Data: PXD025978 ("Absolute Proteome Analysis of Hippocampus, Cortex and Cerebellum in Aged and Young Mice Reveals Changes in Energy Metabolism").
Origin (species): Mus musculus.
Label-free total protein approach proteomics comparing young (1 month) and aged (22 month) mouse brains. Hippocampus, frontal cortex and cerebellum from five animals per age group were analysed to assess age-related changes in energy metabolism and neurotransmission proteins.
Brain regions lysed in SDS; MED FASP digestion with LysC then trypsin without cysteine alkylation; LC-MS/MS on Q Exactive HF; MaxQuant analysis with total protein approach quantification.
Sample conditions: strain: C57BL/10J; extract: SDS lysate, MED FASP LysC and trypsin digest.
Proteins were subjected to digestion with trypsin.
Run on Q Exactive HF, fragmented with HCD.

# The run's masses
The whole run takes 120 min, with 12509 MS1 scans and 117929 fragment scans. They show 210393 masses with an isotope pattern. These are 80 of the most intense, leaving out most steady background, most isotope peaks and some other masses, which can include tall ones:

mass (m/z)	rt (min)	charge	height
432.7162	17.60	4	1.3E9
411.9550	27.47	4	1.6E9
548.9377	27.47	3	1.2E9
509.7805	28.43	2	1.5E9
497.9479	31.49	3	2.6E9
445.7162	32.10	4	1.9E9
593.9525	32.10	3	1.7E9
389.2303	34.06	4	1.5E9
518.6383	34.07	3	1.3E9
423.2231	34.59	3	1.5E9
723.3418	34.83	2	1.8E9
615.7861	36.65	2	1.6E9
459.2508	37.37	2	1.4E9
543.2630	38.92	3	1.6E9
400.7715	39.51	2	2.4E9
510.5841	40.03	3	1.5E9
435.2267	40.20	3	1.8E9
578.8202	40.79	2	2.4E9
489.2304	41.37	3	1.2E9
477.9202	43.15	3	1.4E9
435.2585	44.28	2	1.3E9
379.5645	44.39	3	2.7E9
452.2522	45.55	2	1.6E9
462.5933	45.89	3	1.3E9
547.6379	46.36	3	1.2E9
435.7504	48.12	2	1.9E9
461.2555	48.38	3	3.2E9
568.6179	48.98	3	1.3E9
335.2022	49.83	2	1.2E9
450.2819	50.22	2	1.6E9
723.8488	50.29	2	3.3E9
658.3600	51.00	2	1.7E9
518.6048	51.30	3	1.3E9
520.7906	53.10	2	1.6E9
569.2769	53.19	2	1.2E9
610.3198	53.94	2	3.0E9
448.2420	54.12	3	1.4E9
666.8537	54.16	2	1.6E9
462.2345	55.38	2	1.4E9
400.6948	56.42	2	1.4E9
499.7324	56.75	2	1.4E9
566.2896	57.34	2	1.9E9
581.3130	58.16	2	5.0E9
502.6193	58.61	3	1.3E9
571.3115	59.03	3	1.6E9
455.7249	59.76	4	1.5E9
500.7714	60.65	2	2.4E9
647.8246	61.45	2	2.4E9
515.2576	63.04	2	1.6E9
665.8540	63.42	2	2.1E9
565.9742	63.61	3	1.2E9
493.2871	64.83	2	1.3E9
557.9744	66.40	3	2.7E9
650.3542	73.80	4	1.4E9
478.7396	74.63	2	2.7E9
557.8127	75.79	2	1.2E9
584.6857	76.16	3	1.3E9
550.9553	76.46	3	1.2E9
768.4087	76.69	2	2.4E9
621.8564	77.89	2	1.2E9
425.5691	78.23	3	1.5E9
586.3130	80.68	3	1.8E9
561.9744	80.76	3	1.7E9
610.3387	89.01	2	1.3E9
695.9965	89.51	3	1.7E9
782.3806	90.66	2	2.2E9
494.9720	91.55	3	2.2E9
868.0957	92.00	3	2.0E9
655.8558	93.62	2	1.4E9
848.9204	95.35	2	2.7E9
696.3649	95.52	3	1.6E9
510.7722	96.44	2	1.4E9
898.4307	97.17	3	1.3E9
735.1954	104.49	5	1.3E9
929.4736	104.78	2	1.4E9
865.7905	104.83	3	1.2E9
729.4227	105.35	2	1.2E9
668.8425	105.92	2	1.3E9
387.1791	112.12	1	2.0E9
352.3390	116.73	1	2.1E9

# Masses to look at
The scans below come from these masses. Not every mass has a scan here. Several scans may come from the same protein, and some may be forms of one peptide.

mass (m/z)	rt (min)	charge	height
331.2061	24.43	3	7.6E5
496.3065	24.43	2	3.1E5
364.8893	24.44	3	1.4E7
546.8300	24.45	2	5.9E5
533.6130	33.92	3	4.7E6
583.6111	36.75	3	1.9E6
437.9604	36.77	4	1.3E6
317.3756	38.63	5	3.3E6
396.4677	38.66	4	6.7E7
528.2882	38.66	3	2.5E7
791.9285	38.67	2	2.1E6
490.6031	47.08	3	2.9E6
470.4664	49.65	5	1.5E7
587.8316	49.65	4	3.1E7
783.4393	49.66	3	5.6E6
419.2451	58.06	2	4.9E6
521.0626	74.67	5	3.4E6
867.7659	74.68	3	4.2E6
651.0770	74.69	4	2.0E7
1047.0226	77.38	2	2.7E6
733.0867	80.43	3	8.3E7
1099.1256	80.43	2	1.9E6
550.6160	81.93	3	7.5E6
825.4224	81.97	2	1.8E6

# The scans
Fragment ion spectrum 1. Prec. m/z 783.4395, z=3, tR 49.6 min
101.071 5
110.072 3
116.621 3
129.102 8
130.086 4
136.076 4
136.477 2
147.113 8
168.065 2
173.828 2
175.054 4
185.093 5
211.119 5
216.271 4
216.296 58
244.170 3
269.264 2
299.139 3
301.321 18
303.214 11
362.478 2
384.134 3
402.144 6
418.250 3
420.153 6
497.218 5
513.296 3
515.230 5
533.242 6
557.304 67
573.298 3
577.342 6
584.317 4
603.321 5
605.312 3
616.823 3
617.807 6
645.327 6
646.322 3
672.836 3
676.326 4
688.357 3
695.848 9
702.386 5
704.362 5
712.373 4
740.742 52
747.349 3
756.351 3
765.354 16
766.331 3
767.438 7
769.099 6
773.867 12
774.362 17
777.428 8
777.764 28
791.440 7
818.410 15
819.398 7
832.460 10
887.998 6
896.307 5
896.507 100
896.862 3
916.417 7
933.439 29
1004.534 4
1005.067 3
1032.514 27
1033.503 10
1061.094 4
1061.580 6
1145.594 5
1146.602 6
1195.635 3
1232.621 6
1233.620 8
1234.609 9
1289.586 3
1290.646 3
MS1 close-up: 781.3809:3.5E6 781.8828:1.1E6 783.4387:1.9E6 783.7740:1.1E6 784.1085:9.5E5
Proposed peptides:
* ARLTDPIPTTETSIAPRQRPK [probable]
From: AP2-associated protein kinase 1 (Aak1, Q3UHJ0)
Ion assignments: 147.113 y1 | 244.170 y2 | 577.342 y10++ | 791.440 y14++ | 896.507 y16++ | 1004.534 y18++ | 1061.094 y19++ | 557.304 b5 | 767.438 b7 | 1195.635 b11 | 129.102 y1-H2O | 130.086 y1-NH3 | 418.250 y7-NH3++ | 887.998 y16-NH3++ | 211.119 b2-NH3 | 777.428 parent-H2O+++ | 777.764 parent-NH3+++ | 101.071 imm. Q

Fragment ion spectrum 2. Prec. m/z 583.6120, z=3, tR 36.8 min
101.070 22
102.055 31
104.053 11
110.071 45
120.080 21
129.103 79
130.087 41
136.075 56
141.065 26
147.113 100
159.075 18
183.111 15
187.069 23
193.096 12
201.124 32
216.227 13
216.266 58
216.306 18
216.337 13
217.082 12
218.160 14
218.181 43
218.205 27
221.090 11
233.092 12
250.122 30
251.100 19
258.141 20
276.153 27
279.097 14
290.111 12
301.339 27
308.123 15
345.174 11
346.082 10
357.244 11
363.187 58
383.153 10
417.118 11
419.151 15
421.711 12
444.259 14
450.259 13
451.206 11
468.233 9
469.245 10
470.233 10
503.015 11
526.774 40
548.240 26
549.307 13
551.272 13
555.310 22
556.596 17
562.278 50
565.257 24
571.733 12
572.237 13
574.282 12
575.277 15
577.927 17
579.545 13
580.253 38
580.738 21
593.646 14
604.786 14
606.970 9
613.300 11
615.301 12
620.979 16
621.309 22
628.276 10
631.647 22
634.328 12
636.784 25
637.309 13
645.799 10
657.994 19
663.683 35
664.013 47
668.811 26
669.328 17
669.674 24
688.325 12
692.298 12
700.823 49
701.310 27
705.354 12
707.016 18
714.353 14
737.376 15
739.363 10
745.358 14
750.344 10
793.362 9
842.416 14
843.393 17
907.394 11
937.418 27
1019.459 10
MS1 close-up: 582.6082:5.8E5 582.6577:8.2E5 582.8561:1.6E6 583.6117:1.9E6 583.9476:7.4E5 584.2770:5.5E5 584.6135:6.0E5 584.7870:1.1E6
Proposed peptides:
* RM(+15.99)FVNNEHDLQVCK [secure]
From: AP2-associated protein kinase 1 (Aak1, Q3UHJ0)
Ion assignments: 147.113 y1 | 250.122 y2 | 705.354 y6 | 842.416 y7 | 421.711 y7++ | 451.206 b3 | 907.394 b7 | 580.253 b9++ | 636.784 b10++ | 700.823 b11++ | 750.344 b12++ | 129.103 y1-H2O | 130.087 y1-NH3 | 233.092 y2-NH3 | 688.325 y6-NH3 | 714.353 y12-H2O++ | 571.733 b9-NH3++ | 628.276 b10-NH3++ | 692.298 b11-NH3++ | 793.362 b13-NH3++ | 276.153 a2 | 562.278 parent-CH4SO+++ | 577.927 parent-NH3+++ | 101.070 imm. Q | 102.055 imm. E | 104.053 imm. M | 110.071 imm. H | 120.080 imm. F | 572.237 b9-NH3++ 13C

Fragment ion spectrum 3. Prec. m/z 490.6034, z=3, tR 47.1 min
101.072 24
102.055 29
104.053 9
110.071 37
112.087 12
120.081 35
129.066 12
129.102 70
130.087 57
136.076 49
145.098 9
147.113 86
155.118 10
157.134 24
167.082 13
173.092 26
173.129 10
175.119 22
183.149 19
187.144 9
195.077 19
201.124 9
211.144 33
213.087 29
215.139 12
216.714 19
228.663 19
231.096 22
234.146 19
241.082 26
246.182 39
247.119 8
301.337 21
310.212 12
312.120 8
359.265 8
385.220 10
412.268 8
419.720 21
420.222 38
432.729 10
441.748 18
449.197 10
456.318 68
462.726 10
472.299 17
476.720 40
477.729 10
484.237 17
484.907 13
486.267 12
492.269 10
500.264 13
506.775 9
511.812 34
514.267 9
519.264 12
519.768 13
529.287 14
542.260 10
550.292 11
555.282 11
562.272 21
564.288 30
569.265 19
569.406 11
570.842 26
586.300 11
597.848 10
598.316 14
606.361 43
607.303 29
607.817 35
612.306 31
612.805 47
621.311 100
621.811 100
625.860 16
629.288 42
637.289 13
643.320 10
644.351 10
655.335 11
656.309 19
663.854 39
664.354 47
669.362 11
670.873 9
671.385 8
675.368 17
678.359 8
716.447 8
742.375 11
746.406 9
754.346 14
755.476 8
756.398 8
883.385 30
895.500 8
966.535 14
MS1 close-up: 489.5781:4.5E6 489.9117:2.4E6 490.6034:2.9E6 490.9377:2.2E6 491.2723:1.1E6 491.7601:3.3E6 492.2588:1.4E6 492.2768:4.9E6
Proposed peptides:
* EEATRQGELPLVK [secure]
From: Cleavage and polyadenylation specificity factor subunit 1 (Cpsf1, Q9EPU4)
Ion assignments: 147.113 y1 | 246.182 y2 | 359.265 y3 | 456.318 y4 | 228.663 y4++ | 569.406 y5 | 755.476 y7 | 570.842 y10++ | 606.361 y11++ | 670.873 y12++ | 612.805 b11++ | 129.102 y1-H2O | 130.087 y1-NH3 | 511.812 y9-NH3++ | 597.848 y11-NH3++ | 241.082 b2-H2O | 312.120 b3-H2O | 569.265 b5-H2O | 754.346 b7-H2O | 883.385 b8-H2O | 102.055 a1 | 231.096 a2 | 310.212 int. PLV | 101.072 imm. Q | 112.087 imm. R-NH3

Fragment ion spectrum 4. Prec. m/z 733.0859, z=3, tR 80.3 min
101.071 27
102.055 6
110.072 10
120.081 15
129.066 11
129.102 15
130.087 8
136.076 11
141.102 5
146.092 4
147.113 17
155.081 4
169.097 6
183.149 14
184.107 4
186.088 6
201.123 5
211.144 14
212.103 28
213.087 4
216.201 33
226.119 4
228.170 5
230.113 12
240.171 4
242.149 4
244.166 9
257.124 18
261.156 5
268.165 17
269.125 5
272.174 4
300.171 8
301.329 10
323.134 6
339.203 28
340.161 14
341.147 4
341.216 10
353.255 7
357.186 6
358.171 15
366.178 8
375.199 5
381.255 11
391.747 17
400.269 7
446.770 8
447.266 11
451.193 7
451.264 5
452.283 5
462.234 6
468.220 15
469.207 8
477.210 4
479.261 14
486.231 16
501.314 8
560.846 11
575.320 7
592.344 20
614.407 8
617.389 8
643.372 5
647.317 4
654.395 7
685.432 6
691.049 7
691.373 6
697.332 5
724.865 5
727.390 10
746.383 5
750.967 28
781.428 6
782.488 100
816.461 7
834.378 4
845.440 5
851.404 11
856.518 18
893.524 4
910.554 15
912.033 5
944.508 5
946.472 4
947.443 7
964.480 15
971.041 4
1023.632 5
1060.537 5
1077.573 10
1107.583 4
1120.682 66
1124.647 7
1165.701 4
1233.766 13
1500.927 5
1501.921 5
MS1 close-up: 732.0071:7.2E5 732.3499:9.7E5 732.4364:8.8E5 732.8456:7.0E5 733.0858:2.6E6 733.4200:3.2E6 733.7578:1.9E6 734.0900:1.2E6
Proposed peptides:
* AGQTQPNPGILPIQPALTPRK [secure]
From: AP2-associated protein kinase 1 (Aak1, Q3UHJ0)
Ion assignments: 147.113 y1 | 400.269 y3 | 501.314 y4 | 685.432 y6 | 782.488 y7 | 391.747 y7++ | 910.554 y8 | 1023.632 y9 | 1120.682 y10 | 560.846 y10++ | 1233.766 y11 | 617.389 y11++ | 1500.927 y14 | 750.967 y14++ | 856.518 y16++ | 129.066 b2 | 257.124 b3 | 358.171 b4 | 486.231 b5 | 697.332 b7 | 851.404 b9 | 964.480 b10 | 1077.573 b11 | 129.102 y1-H2O | 130.087 y1-NH3 | 893.524 y8-NH3 | 446.770 y8-H2O++ | 447.266 y8-NH3++ | 912.033 y17-NH3++ | 340.161 b4-H2O | 341.147 b4-NH3 | 468.220 b5-H2O | 469.207 b5-NH3 | 834.378 b9-NH3 | 946.472 b10-H2O | 1060.537 b11-NH3 | 101.071 a2 | 141.102 int. PA-CO | 155.081 int. PG | 169.097 int. PA | 183.149 int. LP-CO | 184.107 int. PN-CO | 186.088 int. GQ | 211.144 int. LP | 212.103 int. PN | 226.119 int. QP | 230.113 int. QT | 242.149 int. IQ | 268.165 int. PGI | 269.125 int. NPG | 339.203 int. PIQ | 366.178 int. PNPG | 479.261 int. PNPGI | 592.344 int. PNPGIL | 1501.921 y14 13C

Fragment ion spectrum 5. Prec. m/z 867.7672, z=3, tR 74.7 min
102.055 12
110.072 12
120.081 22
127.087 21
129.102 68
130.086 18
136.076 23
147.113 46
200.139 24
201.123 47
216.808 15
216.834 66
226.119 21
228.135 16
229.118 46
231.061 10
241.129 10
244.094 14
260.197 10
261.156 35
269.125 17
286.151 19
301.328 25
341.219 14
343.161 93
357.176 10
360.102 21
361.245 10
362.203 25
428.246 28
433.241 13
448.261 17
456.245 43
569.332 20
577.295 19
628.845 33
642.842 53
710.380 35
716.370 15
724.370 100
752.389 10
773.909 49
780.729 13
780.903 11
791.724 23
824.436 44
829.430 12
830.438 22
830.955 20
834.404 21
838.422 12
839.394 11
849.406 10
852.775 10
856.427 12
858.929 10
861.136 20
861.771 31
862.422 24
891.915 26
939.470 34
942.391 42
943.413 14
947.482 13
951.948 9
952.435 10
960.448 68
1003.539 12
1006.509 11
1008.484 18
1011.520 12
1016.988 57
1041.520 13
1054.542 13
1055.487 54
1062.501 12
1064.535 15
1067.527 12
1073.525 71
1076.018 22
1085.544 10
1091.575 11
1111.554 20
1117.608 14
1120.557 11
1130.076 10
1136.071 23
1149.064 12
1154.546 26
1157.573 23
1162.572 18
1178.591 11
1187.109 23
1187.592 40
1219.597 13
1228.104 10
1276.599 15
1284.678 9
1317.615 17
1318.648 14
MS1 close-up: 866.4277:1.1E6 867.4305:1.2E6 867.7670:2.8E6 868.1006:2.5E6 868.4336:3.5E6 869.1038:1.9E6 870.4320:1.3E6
Proposed peptides:
* VENILLHDRGHYVLCDFGSATNK [secure]
From: AP2-associated protein kinase 1 (Aak1, Q3UHJ0)
Ion assignments: 147.113 y1 | 261.156 y2 | 362.203 y3 | 433.241 y4 | 577.295 y6 | 724.370 y7 | 839.394 y8 | 942.391 y9 | 1055.487 y10 | 1154.546 y11 | 1317.615 y12 | 834.404 y15++ | 891.915 y16++ | 960.448 y17++ | 1016.988 y18++ | 1073.525 y19++ | 1130.076 y20++ | 1187.109 y21++ | 229.118 b2 | 343.161 b3 | 456.245 b4 | 569.332 b5 | 1284.678 b11 | 642.842 b11++ | 773.909 b13++ | 830.438 b14++ | 939.470 b16++ | 1041.520 b18++ | 1120.557 b20++ | 1228.104 b22++ | 129.102 y1-H2O | 130.086 y1-NH3 | 951.948 y17-NH3++ | 1008.484 y18-NH3++ | 1064.535 y19-H2O++ | 1178.591 y21-NH3++ | 1076.018 b19-H2O++ | 1111.554 b20-H2O++ | 1162.572 b21-NH3++ | 1219.597 b22-NH3++ | 201.123 a2 | 861.771 parent-H2O+++ | 200.139 int. NI-CO | 228.135 int. NI | 244.094 int. EN | 341.219 int. NIL | 357.176 int. ENI | 102.055 imm. E | 110.072 imm. H | 120.081 imm. F | 136.076 imm. Y

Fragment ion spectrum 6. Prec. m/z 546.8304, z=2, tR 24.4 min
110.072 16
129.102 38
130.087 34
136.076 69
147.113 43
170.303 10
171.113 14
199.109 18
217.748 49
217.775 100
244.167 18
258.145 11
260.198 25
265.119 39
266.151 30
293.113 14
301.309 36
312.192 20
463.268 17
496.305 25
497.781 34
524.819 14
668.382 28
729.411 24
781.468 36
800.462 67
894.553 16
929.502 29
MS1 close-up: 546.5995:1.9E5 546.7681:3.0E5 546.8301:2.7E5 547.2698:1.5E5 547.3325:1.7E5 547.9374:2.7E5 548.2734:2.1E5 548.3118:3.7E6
Proposed peptides:
* TPIIHRDLK [secure]
From: AP2-associated protein kinase 1 (Aak1, Q3UHJ0) (or a close relative)
Ion assignments: 147.113 y1 | 260.198 y2 | 668.382 y5 | 781.468 y6 | 894.553 y7 | 496.305 y8++ | 199.109 b2 | 312.192 b3 | 129.102 y1-H2O | 130.087 y1-NH3 | 171.113 a2 | 110.072 imm. H

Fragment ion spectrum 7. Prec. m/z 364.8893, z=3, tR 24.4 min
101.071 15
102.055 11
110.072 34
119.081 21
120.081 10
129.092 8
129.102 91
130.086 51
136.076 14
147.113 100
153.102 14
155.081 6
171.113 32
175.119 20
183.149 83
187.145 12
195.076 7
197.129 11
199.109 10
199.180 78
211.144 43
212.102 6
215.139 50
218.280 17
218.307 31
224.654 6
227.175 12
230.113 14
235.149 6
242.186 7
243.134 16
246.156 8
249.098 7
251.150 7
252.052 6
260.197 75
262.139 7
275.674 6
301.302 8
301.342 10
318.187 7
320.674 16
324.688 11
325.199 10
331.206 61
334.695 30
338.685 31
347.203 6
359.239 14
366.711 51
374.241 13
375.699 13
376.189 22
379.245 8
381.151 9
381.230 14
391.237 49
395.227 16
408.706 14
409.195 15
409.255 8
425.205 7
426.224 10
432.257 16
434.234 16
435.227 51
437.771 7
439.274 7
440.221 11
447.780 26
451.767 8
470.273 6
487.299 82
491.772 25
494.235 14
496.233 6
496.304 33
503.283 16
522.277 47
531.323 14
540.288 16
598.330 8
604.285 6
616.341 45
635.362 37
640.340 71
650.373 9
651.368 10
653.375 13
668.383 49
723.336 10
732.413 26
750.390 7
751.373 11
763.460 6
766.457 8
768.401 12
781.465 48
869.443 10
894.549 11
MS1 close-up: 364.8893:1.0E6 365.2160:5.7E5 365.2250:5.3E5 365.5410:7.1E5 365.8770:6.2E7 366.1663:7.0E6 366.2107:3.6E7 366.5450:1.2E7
Same neutral mass as scan 6, in a different charge state and at about the same time. The peaks in common include that scan's b2, y1, y2, y5, y6, y7 and y8++.
Proposed peptides:
* TPIIHRDLK [secure]
From: AP2-associated protein kinase 1 (Aak1, Q3UHJ0) (or a close relative)
Ion assignments: 147.113 y1 | 260.197 y2 | 531.323 y4 | 668.383 y5 | 334.695 y5++ | 781.465 y6 | 391.237 y6++ | 894.549 y7 | 447.780 y7++ | 496.304 y8++ | 331.206 y8+++ | 199.109 b2 | 129.102 y1-H2O | 130.086 y1-NH3 | 242.186 y2-H2O | 650.373 y5-H2O | 763.460 y6-H2O | 487.299 y8-H2O++ | 171.113 a2 | 409.195 int. HRD | 522.277 int. IHRD | 732.413 int. PIIHRD | 110.072 imm. H
Probably co-isolated: LLTQHENIK, charge 3, m/z 365.88; its peaks: 227.175 b2 | 374.241 y3 | 503.283 y4 | 640.340 y5 | 768.401 y6 | 869.443 y7

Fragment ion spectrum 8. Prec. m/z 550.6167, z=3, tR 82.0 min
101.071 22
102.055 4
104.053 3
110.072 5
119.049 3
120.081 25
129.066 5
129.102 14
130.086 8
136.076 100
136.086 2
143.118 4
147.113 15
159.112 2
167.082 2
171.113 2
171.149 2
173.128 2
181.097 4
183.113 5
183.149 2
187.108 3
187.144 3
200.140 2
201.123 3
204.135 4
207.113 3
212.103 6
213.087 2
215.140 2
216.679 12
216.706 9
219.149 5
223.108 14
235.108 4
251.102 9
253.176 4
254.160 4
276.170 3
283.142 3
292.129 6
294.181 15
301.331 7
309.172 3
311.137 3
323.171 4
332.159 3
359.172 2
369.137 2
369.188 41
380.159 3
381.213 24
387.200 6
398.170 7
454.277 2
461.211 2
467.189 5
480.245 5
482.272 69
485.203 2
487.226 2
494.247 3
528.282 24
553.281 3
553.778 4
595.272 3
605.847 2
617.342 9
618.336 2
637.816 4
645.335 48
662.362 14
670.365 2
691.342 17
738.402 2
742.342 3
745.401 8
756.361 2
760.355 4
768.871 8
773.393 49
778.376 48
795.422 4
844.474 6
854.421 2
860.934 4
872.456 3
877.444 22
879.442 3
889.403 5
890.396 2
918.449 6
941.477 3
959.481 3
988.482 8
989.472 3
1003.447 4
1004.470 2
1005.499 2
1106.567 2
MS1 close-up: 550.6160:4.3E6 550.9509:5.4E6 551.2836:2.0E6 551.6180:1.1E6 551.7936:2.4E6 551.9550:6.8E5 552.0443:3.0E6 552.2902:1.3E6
Proposed peptides:
* RPDIYQVSYFSFK [secure]
From: AP2-associated protein kinase 1 (Aak1, Q3UHJ0)
Ion assignments: 147.113 y1 | 294.181 y2 | 381.213 y3 | 528.282 y4 | 691.342 y5 | 778.376 y6 | 877.444 y7 | 1005.499 y8 | 254.160 b2 | 369.188 b3 | 482.272 b4 | 645.335 b5 | 323.171 b5++ | 773.393 b6 | 387.200 b6++ | 872.456 b7 | 480.245 b8++ | 129.102 y1-H2O | 130.086 y1-NH3 | 276.170 y2-H2O | 988.482 y8-NH3 | 494.247 y8-H2O++ | 756.361 b6-NH3 | 941.477 b8-H2O | 454.277 a4 | 617.342 a5 | 745.401 a6 | 159.112 int. VS-CO | 187.108 int. VS | 207.113 int. FS-CO | 213.087 int. PD | 223.108 int. SY-CO | 235.108 int. FS | 251.102 int. SY | 283.142 int. YF-CO | 292.129 int. YQ | 311.137 int. YF | 380.159 int. SYF-H2O | 398.170 int. SYF | 485.203 int. SYFS | 101.071 imm. Q | 120.081 imm. F | 136.076 imm. Y

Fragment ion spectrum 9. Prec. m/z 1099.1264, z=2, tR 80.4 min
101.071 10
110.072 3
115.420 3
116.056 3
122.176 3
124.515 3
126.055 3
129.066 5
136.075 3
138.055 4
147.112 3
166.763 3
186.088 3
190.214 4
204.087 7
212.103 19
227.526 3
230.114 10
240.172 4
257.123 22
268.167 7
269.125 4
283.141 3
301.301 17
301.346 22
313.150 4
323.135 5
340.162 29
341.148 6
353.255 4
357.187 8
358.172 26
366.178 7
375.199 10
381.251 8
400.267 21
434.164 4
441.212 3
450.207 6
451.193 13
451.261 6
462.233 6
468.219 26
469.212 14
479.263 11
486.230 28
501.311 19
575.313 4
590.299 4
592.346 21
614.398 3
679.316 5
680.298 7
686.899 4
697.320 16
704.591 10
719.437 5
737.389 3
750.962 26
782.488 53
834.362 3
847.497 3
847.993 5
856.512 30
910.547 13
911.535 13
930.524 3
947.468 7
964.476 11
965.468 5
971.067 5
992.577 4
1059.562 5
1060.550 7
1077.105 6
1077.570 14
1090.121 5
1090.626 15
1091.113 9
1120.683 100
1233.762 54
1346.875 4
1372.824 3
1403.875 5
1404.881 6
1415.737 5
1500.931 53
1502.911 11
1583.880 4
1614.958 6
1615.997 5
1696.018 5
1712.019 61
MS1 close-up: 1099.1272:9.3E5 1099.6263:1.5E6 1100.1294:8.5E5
The same neutral mass as scan 4, at another charge and at about the same time. The peaks in common include that scan's y4, y7, y8, y10, y11, y14, y14++ and y16++.
Proposed peptides:
* AGQTQPNPGILPIQPALTPRK [secure]
From: AP2-associated protein kinase 1 (Aak1, Q3UHJ0)
Ion assignments: 147.112 y1 | 400.267 y3 | 501.311 y4 | 614.398 y5 | 782.488 y7 | 910.547 y8 | 1120.683 y10 | 1233.762 y11 | 1403.875 y13 | 1500.931 y14 | 750.962 y14++ | 1614.958 y15 | 1712.019 y16 | 856.512 y16++ | 971.067 y18++ | 129.066 b2 | 257.123 b3 | 358.172 b4 | 486.230 b5 | 697.320 b7 | 964.476 b10 | 1077.570 b11 | 847.497 y16-H2O++ | 847.993 y16-NH3++ | 911.535 y17-H2O++ | 340.162 b4-H2O | 341.148 b4-NH3 | 468.219 b5-H2O | 679.316 b7-H2O | 680.298 b7-NH3 | 834.362 b9-NH3 | 947.468 b10-NH3 | 1059.562 b11-H2O | 1060.550 b11-NH3 | 101.071 a2 | 1090.121 parent-H2O++ | 1090.626 parent-NH3++ | 186.088 int. GQ | 212.103 int. PN | 230.114 int. QT | 268.167 int. PGI | 269.125 int. NPG | 366.178 int. PNPG | 381.251 int. PGIL | 441.212 int. TQPN | 479.263 int. PNPGI | 592.346 int. PNPGIL | 1404.881 y13 13C

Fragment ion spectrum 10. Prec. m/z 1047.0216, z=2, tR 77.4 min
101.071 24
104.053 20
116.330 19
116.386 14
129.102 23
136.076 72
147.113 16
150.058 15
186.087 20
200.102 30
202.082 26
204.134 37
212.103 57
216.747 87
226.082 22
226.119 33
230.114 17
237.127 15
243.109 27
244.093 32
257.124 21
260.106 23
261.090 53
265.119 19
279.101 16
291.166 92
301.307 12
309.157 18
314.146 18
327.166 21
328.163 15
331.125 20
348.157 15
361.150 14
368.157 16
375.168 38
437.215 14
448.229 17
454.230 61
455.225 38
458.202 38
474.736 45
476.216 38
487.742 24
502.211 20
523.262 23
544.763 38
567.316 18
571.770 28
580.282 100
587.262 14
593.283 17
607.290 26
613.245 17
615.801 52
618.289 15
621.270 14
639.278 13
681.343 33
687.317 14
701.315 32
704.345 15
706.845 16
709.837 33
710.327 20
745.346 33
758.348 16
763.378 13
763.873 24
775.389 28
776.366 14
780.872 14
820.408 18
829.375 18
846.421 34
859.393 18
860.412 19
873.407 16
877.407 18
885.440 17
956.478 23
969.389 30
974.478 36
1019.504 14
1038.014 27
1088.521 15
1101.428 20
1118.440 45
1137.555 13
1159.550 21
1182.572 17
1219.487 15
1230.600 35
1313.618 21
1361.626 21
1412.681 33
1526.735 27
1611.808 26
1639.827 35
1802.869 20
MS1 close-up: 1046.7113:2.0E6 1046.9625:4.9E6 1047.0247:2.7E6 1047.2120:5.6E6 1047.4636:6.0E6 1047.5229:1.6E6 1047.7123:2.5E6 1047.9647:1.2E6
Proposed peptides:
* YTTLSYRAPEMVNLYSGK [secure]
From: AP2-associated protein kinase 1 (Aak1, Q3UHJ0)
Ion assignments: 147.113 y1 | 204.134 y2 | 291.166 y3 | 454.230 y4 | 567.316 y5 | 681.343 y6 | 1137.555 y10 | 265.119 b2 | 885.440 b7 | 956.478 b8 | 1182.572 b10 | 1313.618 b11 | 1412.681 b12 | 706.845 b12++ | 1526.735 b13 | 763.873 b13++ | 1639.827 b14 | 820.408 b14++ | 1802.869 b15 | 129.102 y1-H2O | 348.157 b3-H2O | 237.127 a2 | 1611.808 a14 | 1038.014 parent-H2O++ | 104.053 imm. M | 136.076 imm. Y
Probably co-isolated: NPHVQQAAQNAAMGAAQGAMNQPQTQYSATPNYTYSNEM, charge 4, m/z 1046.71; its peaks: 150.058 y1 | 212.103 b2 | 279.101 y2 | 448.229 b4 | 704.345 b6 | 775.389 b7 | 846.421 b8 | 974.478 b9 | 1088.521 b10 | 1118.440 y9 | 1219.487 y10 | 1230.600 b12

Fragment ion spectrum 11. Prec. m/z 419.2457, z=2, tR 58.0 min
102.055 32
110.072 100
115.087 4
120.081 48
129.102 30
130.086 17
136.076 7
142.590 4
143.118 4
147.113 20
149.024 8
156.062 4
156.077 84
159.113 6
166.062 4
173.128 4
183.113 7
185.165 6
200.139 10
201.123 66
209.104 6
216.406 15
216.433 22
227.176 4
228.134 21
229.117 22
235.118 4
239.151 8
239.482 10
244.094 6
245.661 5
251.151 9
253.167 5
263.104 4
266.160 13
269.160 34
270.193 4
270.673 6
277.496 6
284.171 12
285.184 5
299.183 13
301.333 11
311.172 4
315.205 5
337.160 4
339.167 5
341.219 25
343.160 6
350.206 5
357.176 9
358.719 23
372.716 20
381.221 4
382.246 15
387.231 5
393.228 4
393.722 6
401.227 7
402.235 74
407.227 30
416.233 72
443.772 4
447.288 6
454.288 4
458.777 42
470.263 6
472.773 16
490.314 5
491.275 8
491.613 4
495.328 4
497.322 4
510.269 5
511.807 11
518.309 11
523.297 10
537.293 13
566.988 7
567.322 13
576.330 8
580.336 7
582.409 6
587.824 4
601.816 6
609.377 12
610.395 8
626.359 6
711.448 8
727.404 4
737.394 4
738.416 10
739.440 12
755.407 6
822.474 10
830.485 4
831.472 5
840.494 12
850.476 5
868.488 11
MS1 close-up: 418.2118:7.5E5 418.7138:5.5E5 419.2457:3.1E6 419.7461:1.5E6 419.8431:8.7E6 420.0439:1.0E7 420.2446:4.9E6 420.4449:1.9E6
Proposed peptides:
* VENILLH [secure]
From: AP2-associated protein kinase 1 (Aak1, Q3UHJ0)
Ion assignments: 156.077 y1 | 269.160 y2 | 382.246 y3 | 495.328 y4 | 609.377 y5 | 738.416 y6 | 229.117 b2 | 343.160 b3 | 251.151 y2-H2O | 201.123 a2 | 339.167 int. ENI-H2O | 341.219 int. NIL | 357.176 int. ENI | 470.263 int. ENIL | 102.055 imm. E | 110.072 imm. H

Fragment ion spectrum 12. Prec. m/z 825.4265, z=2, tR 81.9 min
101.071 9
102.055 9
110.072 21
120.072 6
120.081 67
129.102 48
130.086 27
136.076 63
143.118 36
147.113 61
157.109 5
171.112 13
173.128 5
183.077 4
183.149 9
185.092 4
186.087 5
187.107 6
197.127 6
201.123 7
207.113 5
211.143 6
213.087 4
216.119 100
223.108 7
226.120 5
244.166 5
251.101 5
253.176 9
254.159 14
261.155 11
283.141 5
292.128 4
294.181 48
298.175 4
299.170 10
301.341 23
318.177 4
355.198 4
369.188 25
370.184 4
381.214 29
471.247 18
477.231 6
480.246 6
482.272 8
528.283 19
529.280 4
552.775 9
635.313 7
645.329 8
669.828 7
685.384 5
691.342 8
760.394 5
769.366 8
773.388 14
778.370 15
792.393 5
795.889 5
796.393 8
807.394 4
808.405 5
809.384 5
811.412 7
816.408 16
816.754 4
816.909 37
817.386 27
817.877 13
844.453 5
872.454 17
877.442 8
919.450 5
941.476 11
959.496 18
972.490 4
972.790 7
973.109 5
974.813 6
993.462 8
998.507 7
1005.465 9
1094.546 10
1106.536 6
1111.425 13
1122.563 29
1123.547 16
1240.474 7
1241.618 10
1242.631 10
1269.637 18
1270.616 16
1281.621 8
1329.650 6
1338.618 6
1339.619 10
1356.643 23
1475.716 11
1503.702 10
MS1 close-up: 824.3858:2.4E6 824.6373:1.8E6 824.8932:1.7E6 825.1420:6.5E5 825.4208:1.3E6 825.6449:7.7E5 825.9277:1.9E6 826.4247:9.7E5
Same neutral mass as scan 8, in a different charge state and at about the same time. The peaks in common include scan 8's b8++, y1, y2, y3, y4, y5, y6 and y7.
Proposed peptides:
* RPDIYQVSYFSFK [probable]
From: AP2-associated protein kinase 1 (Aak1, Q3UHJ0)
Ion assignments: 147.113 y1 | 294.181 y2 | 381.214 y3 | 528.283 y4 | 691.342 y5 | 778.370 y6 | 877.442 y7 | 254.159 b2 | 369.188 b3 | 482.272 b4 | 645.329 b5 | 773.388 b6 | 872.454 b7 | 959.496 b8 | 480.246 b8++ | 1122.563 b9 | 1269.637 b10 | 635.313 b10++ | 1356.643 b11 | 1503.702 b12 | 129.102 y1-H2O | 130.086 y1-NH3 | 1475.716 y12-H2O | 941.476 b8-H2O | 471.247 b8-H2O++ | 552.775 b9-H2O++ | 1339.619 b11-NH3 | 669.828 b11-H2O++ | 1241.618 a10 | 816.408 parent-H2O++ | 816.909 parent-NH3++ | 185.092 int. PD-CO | 187.107 int. VS | 213.087 int. PD | 223.108 int. SY-CO | 251.101 int. SY | 292.128 int. YQ | 101.071 imm. Q | 120.081 imm. F | 136.076 imm. Y | 1242.631 a10 13C

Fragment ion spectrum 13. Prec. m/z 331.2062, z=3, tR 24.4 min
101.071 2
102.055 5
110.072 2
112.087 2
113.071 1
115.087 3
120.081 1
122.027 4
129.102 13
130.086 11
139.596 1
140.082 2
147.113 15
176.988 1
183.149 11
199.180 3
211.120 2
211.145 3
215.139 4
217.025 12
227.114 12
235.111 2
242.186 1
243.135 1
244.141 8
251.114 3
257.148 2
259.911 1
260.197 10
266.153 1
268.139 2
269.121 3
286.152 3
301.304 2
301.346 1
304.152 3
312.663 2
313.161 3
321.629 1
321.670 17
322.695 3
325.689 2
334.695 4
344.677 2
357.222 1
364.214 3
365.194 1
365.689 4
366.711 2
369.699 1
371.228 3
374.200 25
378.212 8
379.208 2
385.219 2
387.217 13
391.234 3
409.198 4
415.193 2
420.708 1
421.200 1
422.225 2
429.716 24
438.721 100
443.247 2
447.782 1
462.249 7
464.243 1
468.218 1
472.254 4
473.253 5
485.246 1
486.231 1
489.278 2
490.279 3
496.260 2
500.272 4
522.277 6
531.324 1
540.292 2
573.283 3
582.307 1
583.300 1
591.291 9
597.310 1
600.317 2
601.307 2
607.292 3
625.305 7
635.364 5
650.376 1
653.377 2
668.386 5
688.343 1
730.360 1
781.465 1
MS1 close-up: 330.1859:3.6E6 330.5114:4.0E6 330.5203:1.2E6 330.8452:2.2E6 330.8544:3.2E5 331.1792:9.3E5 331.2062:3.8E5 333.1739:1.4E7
Against scan 7, this peptide measures about 101.05 Da lighter. The two peak together, so the shorter may have broken off the longer in the ion source. Recurring here: that scan's y1, y2, y4, y5, y5++, y6, y6++ and y7++.
Proposed peptides:
* PIIHRDLK [probable]
From: AP2-associated protein kinase 1 (Aak1, Q3UHJ0) (or a close relative)
Ion assignments: 147.113 y1 | 260.197 y2 | 531.324 y4 | 668.386 y5 | 334.695 y5++ | 781.465 y6 | 391.234 y6++ | 447.782 y7++ | 211.145 b2 | 366.711 b6++ | 129.102 y1-H2O | 130.086 y1-NH3 | 242.186 y2-H2O | 650.376 y5-H2O | 325.689 y5-H2O++ | 183.149 a2 | 110.072 imm. H | 112.087 imm. R-NH3

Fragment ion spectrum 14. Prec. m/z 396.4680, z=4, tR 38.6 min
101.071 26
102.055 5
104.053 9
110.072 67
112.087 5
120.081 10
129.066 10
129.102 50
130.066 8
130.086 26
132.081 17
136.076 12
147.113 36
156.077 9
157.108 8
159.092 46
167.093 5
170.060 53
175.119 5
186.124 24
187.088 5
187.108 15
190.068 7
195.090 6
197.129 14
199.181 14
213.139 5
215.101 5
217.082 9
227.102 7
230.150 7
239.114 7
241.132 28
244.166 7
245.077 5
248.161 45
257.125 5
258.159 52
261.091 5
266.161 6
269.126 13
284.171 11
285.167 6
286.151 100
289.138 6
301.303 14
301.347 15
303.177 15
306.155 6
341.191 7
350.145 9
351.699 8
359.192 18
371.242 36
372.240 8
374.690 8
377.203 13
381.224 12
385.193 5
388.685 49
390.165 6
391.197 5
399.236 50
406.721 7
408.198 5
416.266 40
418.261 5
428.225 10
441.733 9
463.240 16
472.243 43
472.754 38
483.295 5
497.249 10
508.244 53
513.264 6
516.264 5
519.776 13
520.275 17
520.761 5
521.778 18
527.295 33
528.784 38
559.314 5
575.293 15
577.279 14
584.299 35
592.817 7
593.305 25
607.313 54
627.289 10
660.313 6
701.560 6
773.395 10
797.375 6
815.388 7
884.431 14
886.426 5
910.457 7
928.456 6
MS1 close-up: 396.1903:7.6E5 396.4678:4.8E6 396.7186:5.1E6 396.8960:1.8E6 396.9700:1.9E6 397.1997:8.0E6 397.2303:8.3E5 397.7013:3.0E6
Proposed peptides:
* REIQIMRDLSGHK [secure]
From: AP2-associated protein kinase 1 (Aak1, Q3UHJ0)
Ion assignments: 147.113 y1 | 284.171 y2 | 341.191 y3 | 428.225 y4 | 406.721 y7++ | 472.243 y8++ | 528.784 y9++ | 592.817 y10++ | 286.151 b2 | 399.236 b3 | 527.295 b4 | 521.778 b8++ | 129.102 y1-H2O | 130.086 y1-NH3 | 266.161 y2-H2O | 463.240 y8-H2O++ | 519.776 y9-H2O++ | 520.275 y9-NH3++ | 584.299 y10-NH3++ | 269.126 b2-NH3 | 381.224 b3-H2O | 377.203 b6-H2O++ | 513.264 b8-NH3++ | 258.159 a2 | 371.242 a3 | 516.264 int. IMRD | 101.071 imm. Q | 102.055 imm. E | 104.053 imm. M | 110.072 imm. H | 112.087 imm. R-NH3

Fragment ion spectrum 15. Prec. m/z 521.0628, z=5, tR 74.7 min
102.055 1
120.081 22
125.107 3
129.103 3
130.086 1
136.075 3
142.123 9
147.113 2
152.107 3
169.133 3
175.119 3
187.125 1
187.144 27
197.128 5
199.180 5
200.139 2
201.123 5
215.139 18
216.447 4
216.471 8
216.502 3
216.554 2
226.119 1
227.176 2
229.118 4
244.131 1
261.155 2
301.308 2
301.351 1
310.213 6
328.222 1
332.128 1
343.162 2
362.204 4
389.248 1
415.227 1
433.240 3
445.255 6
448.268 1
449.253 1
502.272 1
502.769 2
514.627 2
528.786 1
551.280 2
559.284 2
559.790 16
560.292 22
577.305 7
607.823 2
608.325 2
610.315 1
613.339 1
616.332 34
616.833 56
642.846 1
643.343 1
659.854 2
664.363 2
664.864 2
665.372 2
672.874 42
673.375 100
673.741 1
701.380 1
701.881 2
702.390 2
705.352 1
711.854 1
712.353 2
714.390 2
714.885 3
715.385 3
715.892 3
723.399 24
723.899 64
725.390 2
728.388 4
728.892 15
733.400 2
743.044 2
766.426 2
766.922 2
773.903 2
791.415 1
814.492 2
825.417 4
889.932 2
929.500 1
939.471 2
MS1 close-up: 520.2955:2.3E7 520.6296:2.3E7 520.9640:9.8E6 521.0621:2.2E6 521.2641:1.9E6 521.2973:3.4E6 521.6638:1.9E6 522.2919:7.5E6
The same neutral mass as scan 5, in a different charge state and at about the same time. Shared peaks include scan 5's b3, b11++, b13++, b16++, y1, y2, y3 and y4.
Proposed peptides:
* VENILLHDRGHYVLCDFGSATNK [probable]
From: AP2-associated protein kinase 1 (Aak1, Q3UHJ0)
Ion assignments: 147.113 y1 | 261.155 y2 | 362.204 y3 | 433.240 y4 | 229.118 b2 | 343.162 b3 | 642.846 b11++ | 773.903 b13++ | 939.471 b16++ | 129.103 y1-H2O | 130.086 y1-NH3 | 244.131 y2-NH3 | 415.227 y4-H2O | 559.284 y6-H2O | 201.123 a2 | 102.055 imm. E | 120.081 imm. F | 136.075 imm. Y | 643.343 b11++ 13C

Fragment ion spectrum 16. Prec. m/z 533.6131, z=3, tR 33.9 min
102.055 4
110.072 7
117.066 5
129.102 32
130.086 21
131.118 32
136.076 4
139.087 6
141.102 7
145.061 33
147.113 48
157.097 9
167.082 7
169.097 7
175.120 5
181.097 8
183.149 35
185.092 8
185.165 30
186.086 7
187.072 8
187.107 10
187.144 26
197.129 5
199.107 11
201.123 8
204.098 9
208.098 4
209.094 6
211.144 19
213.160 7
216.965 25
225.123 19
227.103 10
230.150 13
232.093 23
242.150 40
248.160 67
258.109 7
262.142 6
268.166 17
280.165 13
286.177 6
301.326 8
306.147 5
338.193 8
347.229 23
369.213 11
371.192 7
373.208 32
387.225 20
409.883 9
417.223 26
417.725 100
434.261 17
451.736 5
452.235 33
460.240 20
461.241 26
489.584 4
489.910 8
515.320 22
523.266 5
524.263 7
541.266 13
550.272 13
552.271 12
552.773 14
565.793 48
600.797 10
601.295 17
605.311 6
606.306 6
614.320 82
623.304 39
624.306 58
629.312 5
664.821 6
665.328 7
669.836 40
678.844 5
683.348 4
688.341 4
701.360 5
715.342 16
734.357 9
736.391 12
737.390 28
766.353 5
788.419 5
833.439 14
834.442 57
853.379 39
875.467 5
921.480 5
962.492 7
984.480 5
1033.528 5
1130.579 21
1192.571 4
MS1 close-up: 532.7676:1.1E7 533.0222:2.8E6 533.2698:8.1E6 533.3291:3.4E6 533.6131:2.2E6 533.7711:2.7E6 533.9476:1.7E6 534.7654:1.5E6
Proposed peptides:
* LQEPPASSVREAADK via the M+1 peak [secure]
From: Cleavage and polyadenylation specificity factor subunit 1 (Cpsf1, Q9EPU4)
Ion assignments: 147.113 y1 | 262.142 y2 | 788.419 y7 | 875.467 y8 | 962.492 y9 | 1033.528 y10 | 1130.579 y11 | 565.793 y11++ | 614.320 y12++ | 409.883 y12+++ | 678.844 y13++ | 242.150 b2 | 371.192 b3 | 129.102 y1-H2O | 130.086 y1-NH3 | 605.311 y12-H2O++ | 669.836 y13-H2O++ | 734.357 y14-NH3++ | 225.123 b2-NH3 | 258.109 int. AAD | 102.055 imm. E

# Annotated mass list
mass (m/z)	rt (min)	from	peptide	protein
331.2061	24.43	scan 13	PIIHRDLK	Aak1 (or a close relative)
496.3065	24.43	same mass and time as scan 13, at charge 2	PIIHRDLK	Aak1 (or a close relative)
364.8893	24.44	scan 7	TPIIHRDLK	Aak1 (or a close relative)
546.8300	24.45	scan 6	TPIIHRDLK	Aak1 (or a close relative)
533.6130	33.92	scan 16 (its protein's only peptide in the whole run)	LQEPPASSVREAADK via the M+1 peak	Cpsf1 (rests on one peptide)
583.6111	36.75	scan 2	RM(+15.99)FVNNEHDLQVCK	Aak1
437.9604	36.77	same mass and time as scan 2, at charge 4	RM(+15.99)FVNNEHDLQVCK	Aak1
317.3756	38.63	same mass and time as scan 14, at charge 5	REIQIMRDLSGHK	Aak1
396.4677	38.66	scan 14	REIQIMRDLSGHK	Aak1
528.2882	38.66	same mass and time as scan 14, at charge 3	REIQIMRDLSGHK	Aak1
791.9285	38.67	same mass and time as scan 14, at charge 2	REIQIMRDLSGHK	Aak1
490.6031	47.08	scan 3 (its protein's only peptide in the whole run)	EEATRQGELPLVK	Cpsf1 (rests on one peptide)
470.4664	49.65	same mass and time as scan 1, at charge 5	ARLTDPIPTTETSIAPRQRPK	Aak1
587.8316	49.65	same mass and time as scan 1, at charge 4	ARLTDPIPTTETSIAPRQRPK	Aak1
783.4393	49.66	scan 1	ARLTDPIPTTETSIAPRQRPK	Aak1
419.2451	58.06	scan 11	VENILLH	Aak1
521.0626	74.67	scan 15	VENILLHDRGHYVLCDFGSATNK	Aak1
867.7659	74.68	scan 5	VENILLHDRGHYVLCDFGSATNK	Aak1
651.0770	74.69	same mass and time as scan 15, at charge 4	VENILLHDRGHYVLCDFGSATNK	Aak1
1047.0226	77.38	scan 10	YTTLSYRAPEMVNLYSGK	Aak1
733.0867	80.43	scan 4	AGQTQPNPGILPIQPALTPRK	Aak1
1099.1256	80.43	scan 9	AGQTQPNPGILPIQPALTPRK	Aak1
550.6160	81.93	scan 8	RPDIYQVSYFSFK	Aak1
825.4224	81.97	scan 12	RPDIYQVSYFSFK	Aak1

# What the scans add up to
- Scans 1, 2, 4, 5, 6, 7, 8, 9, 10, 11, 12, 13, 14 and 15: 10 peptides of AP2-associated protein kinase 1 (Aak1, Q3UHJ0). These scans cover residues 75-101, 170-201, 220-237, 301-313 and 351-392 of its 959 residues. 2 of the peptides could also come from a close relative.
- Scans 3 and 16: 2 peptides of Cleavage and polyadenylation specificity factor subunit 1 (Cpsf1, Q9EPU4). These scans cover residues 400-414 and 833-845 of its 1441 residues.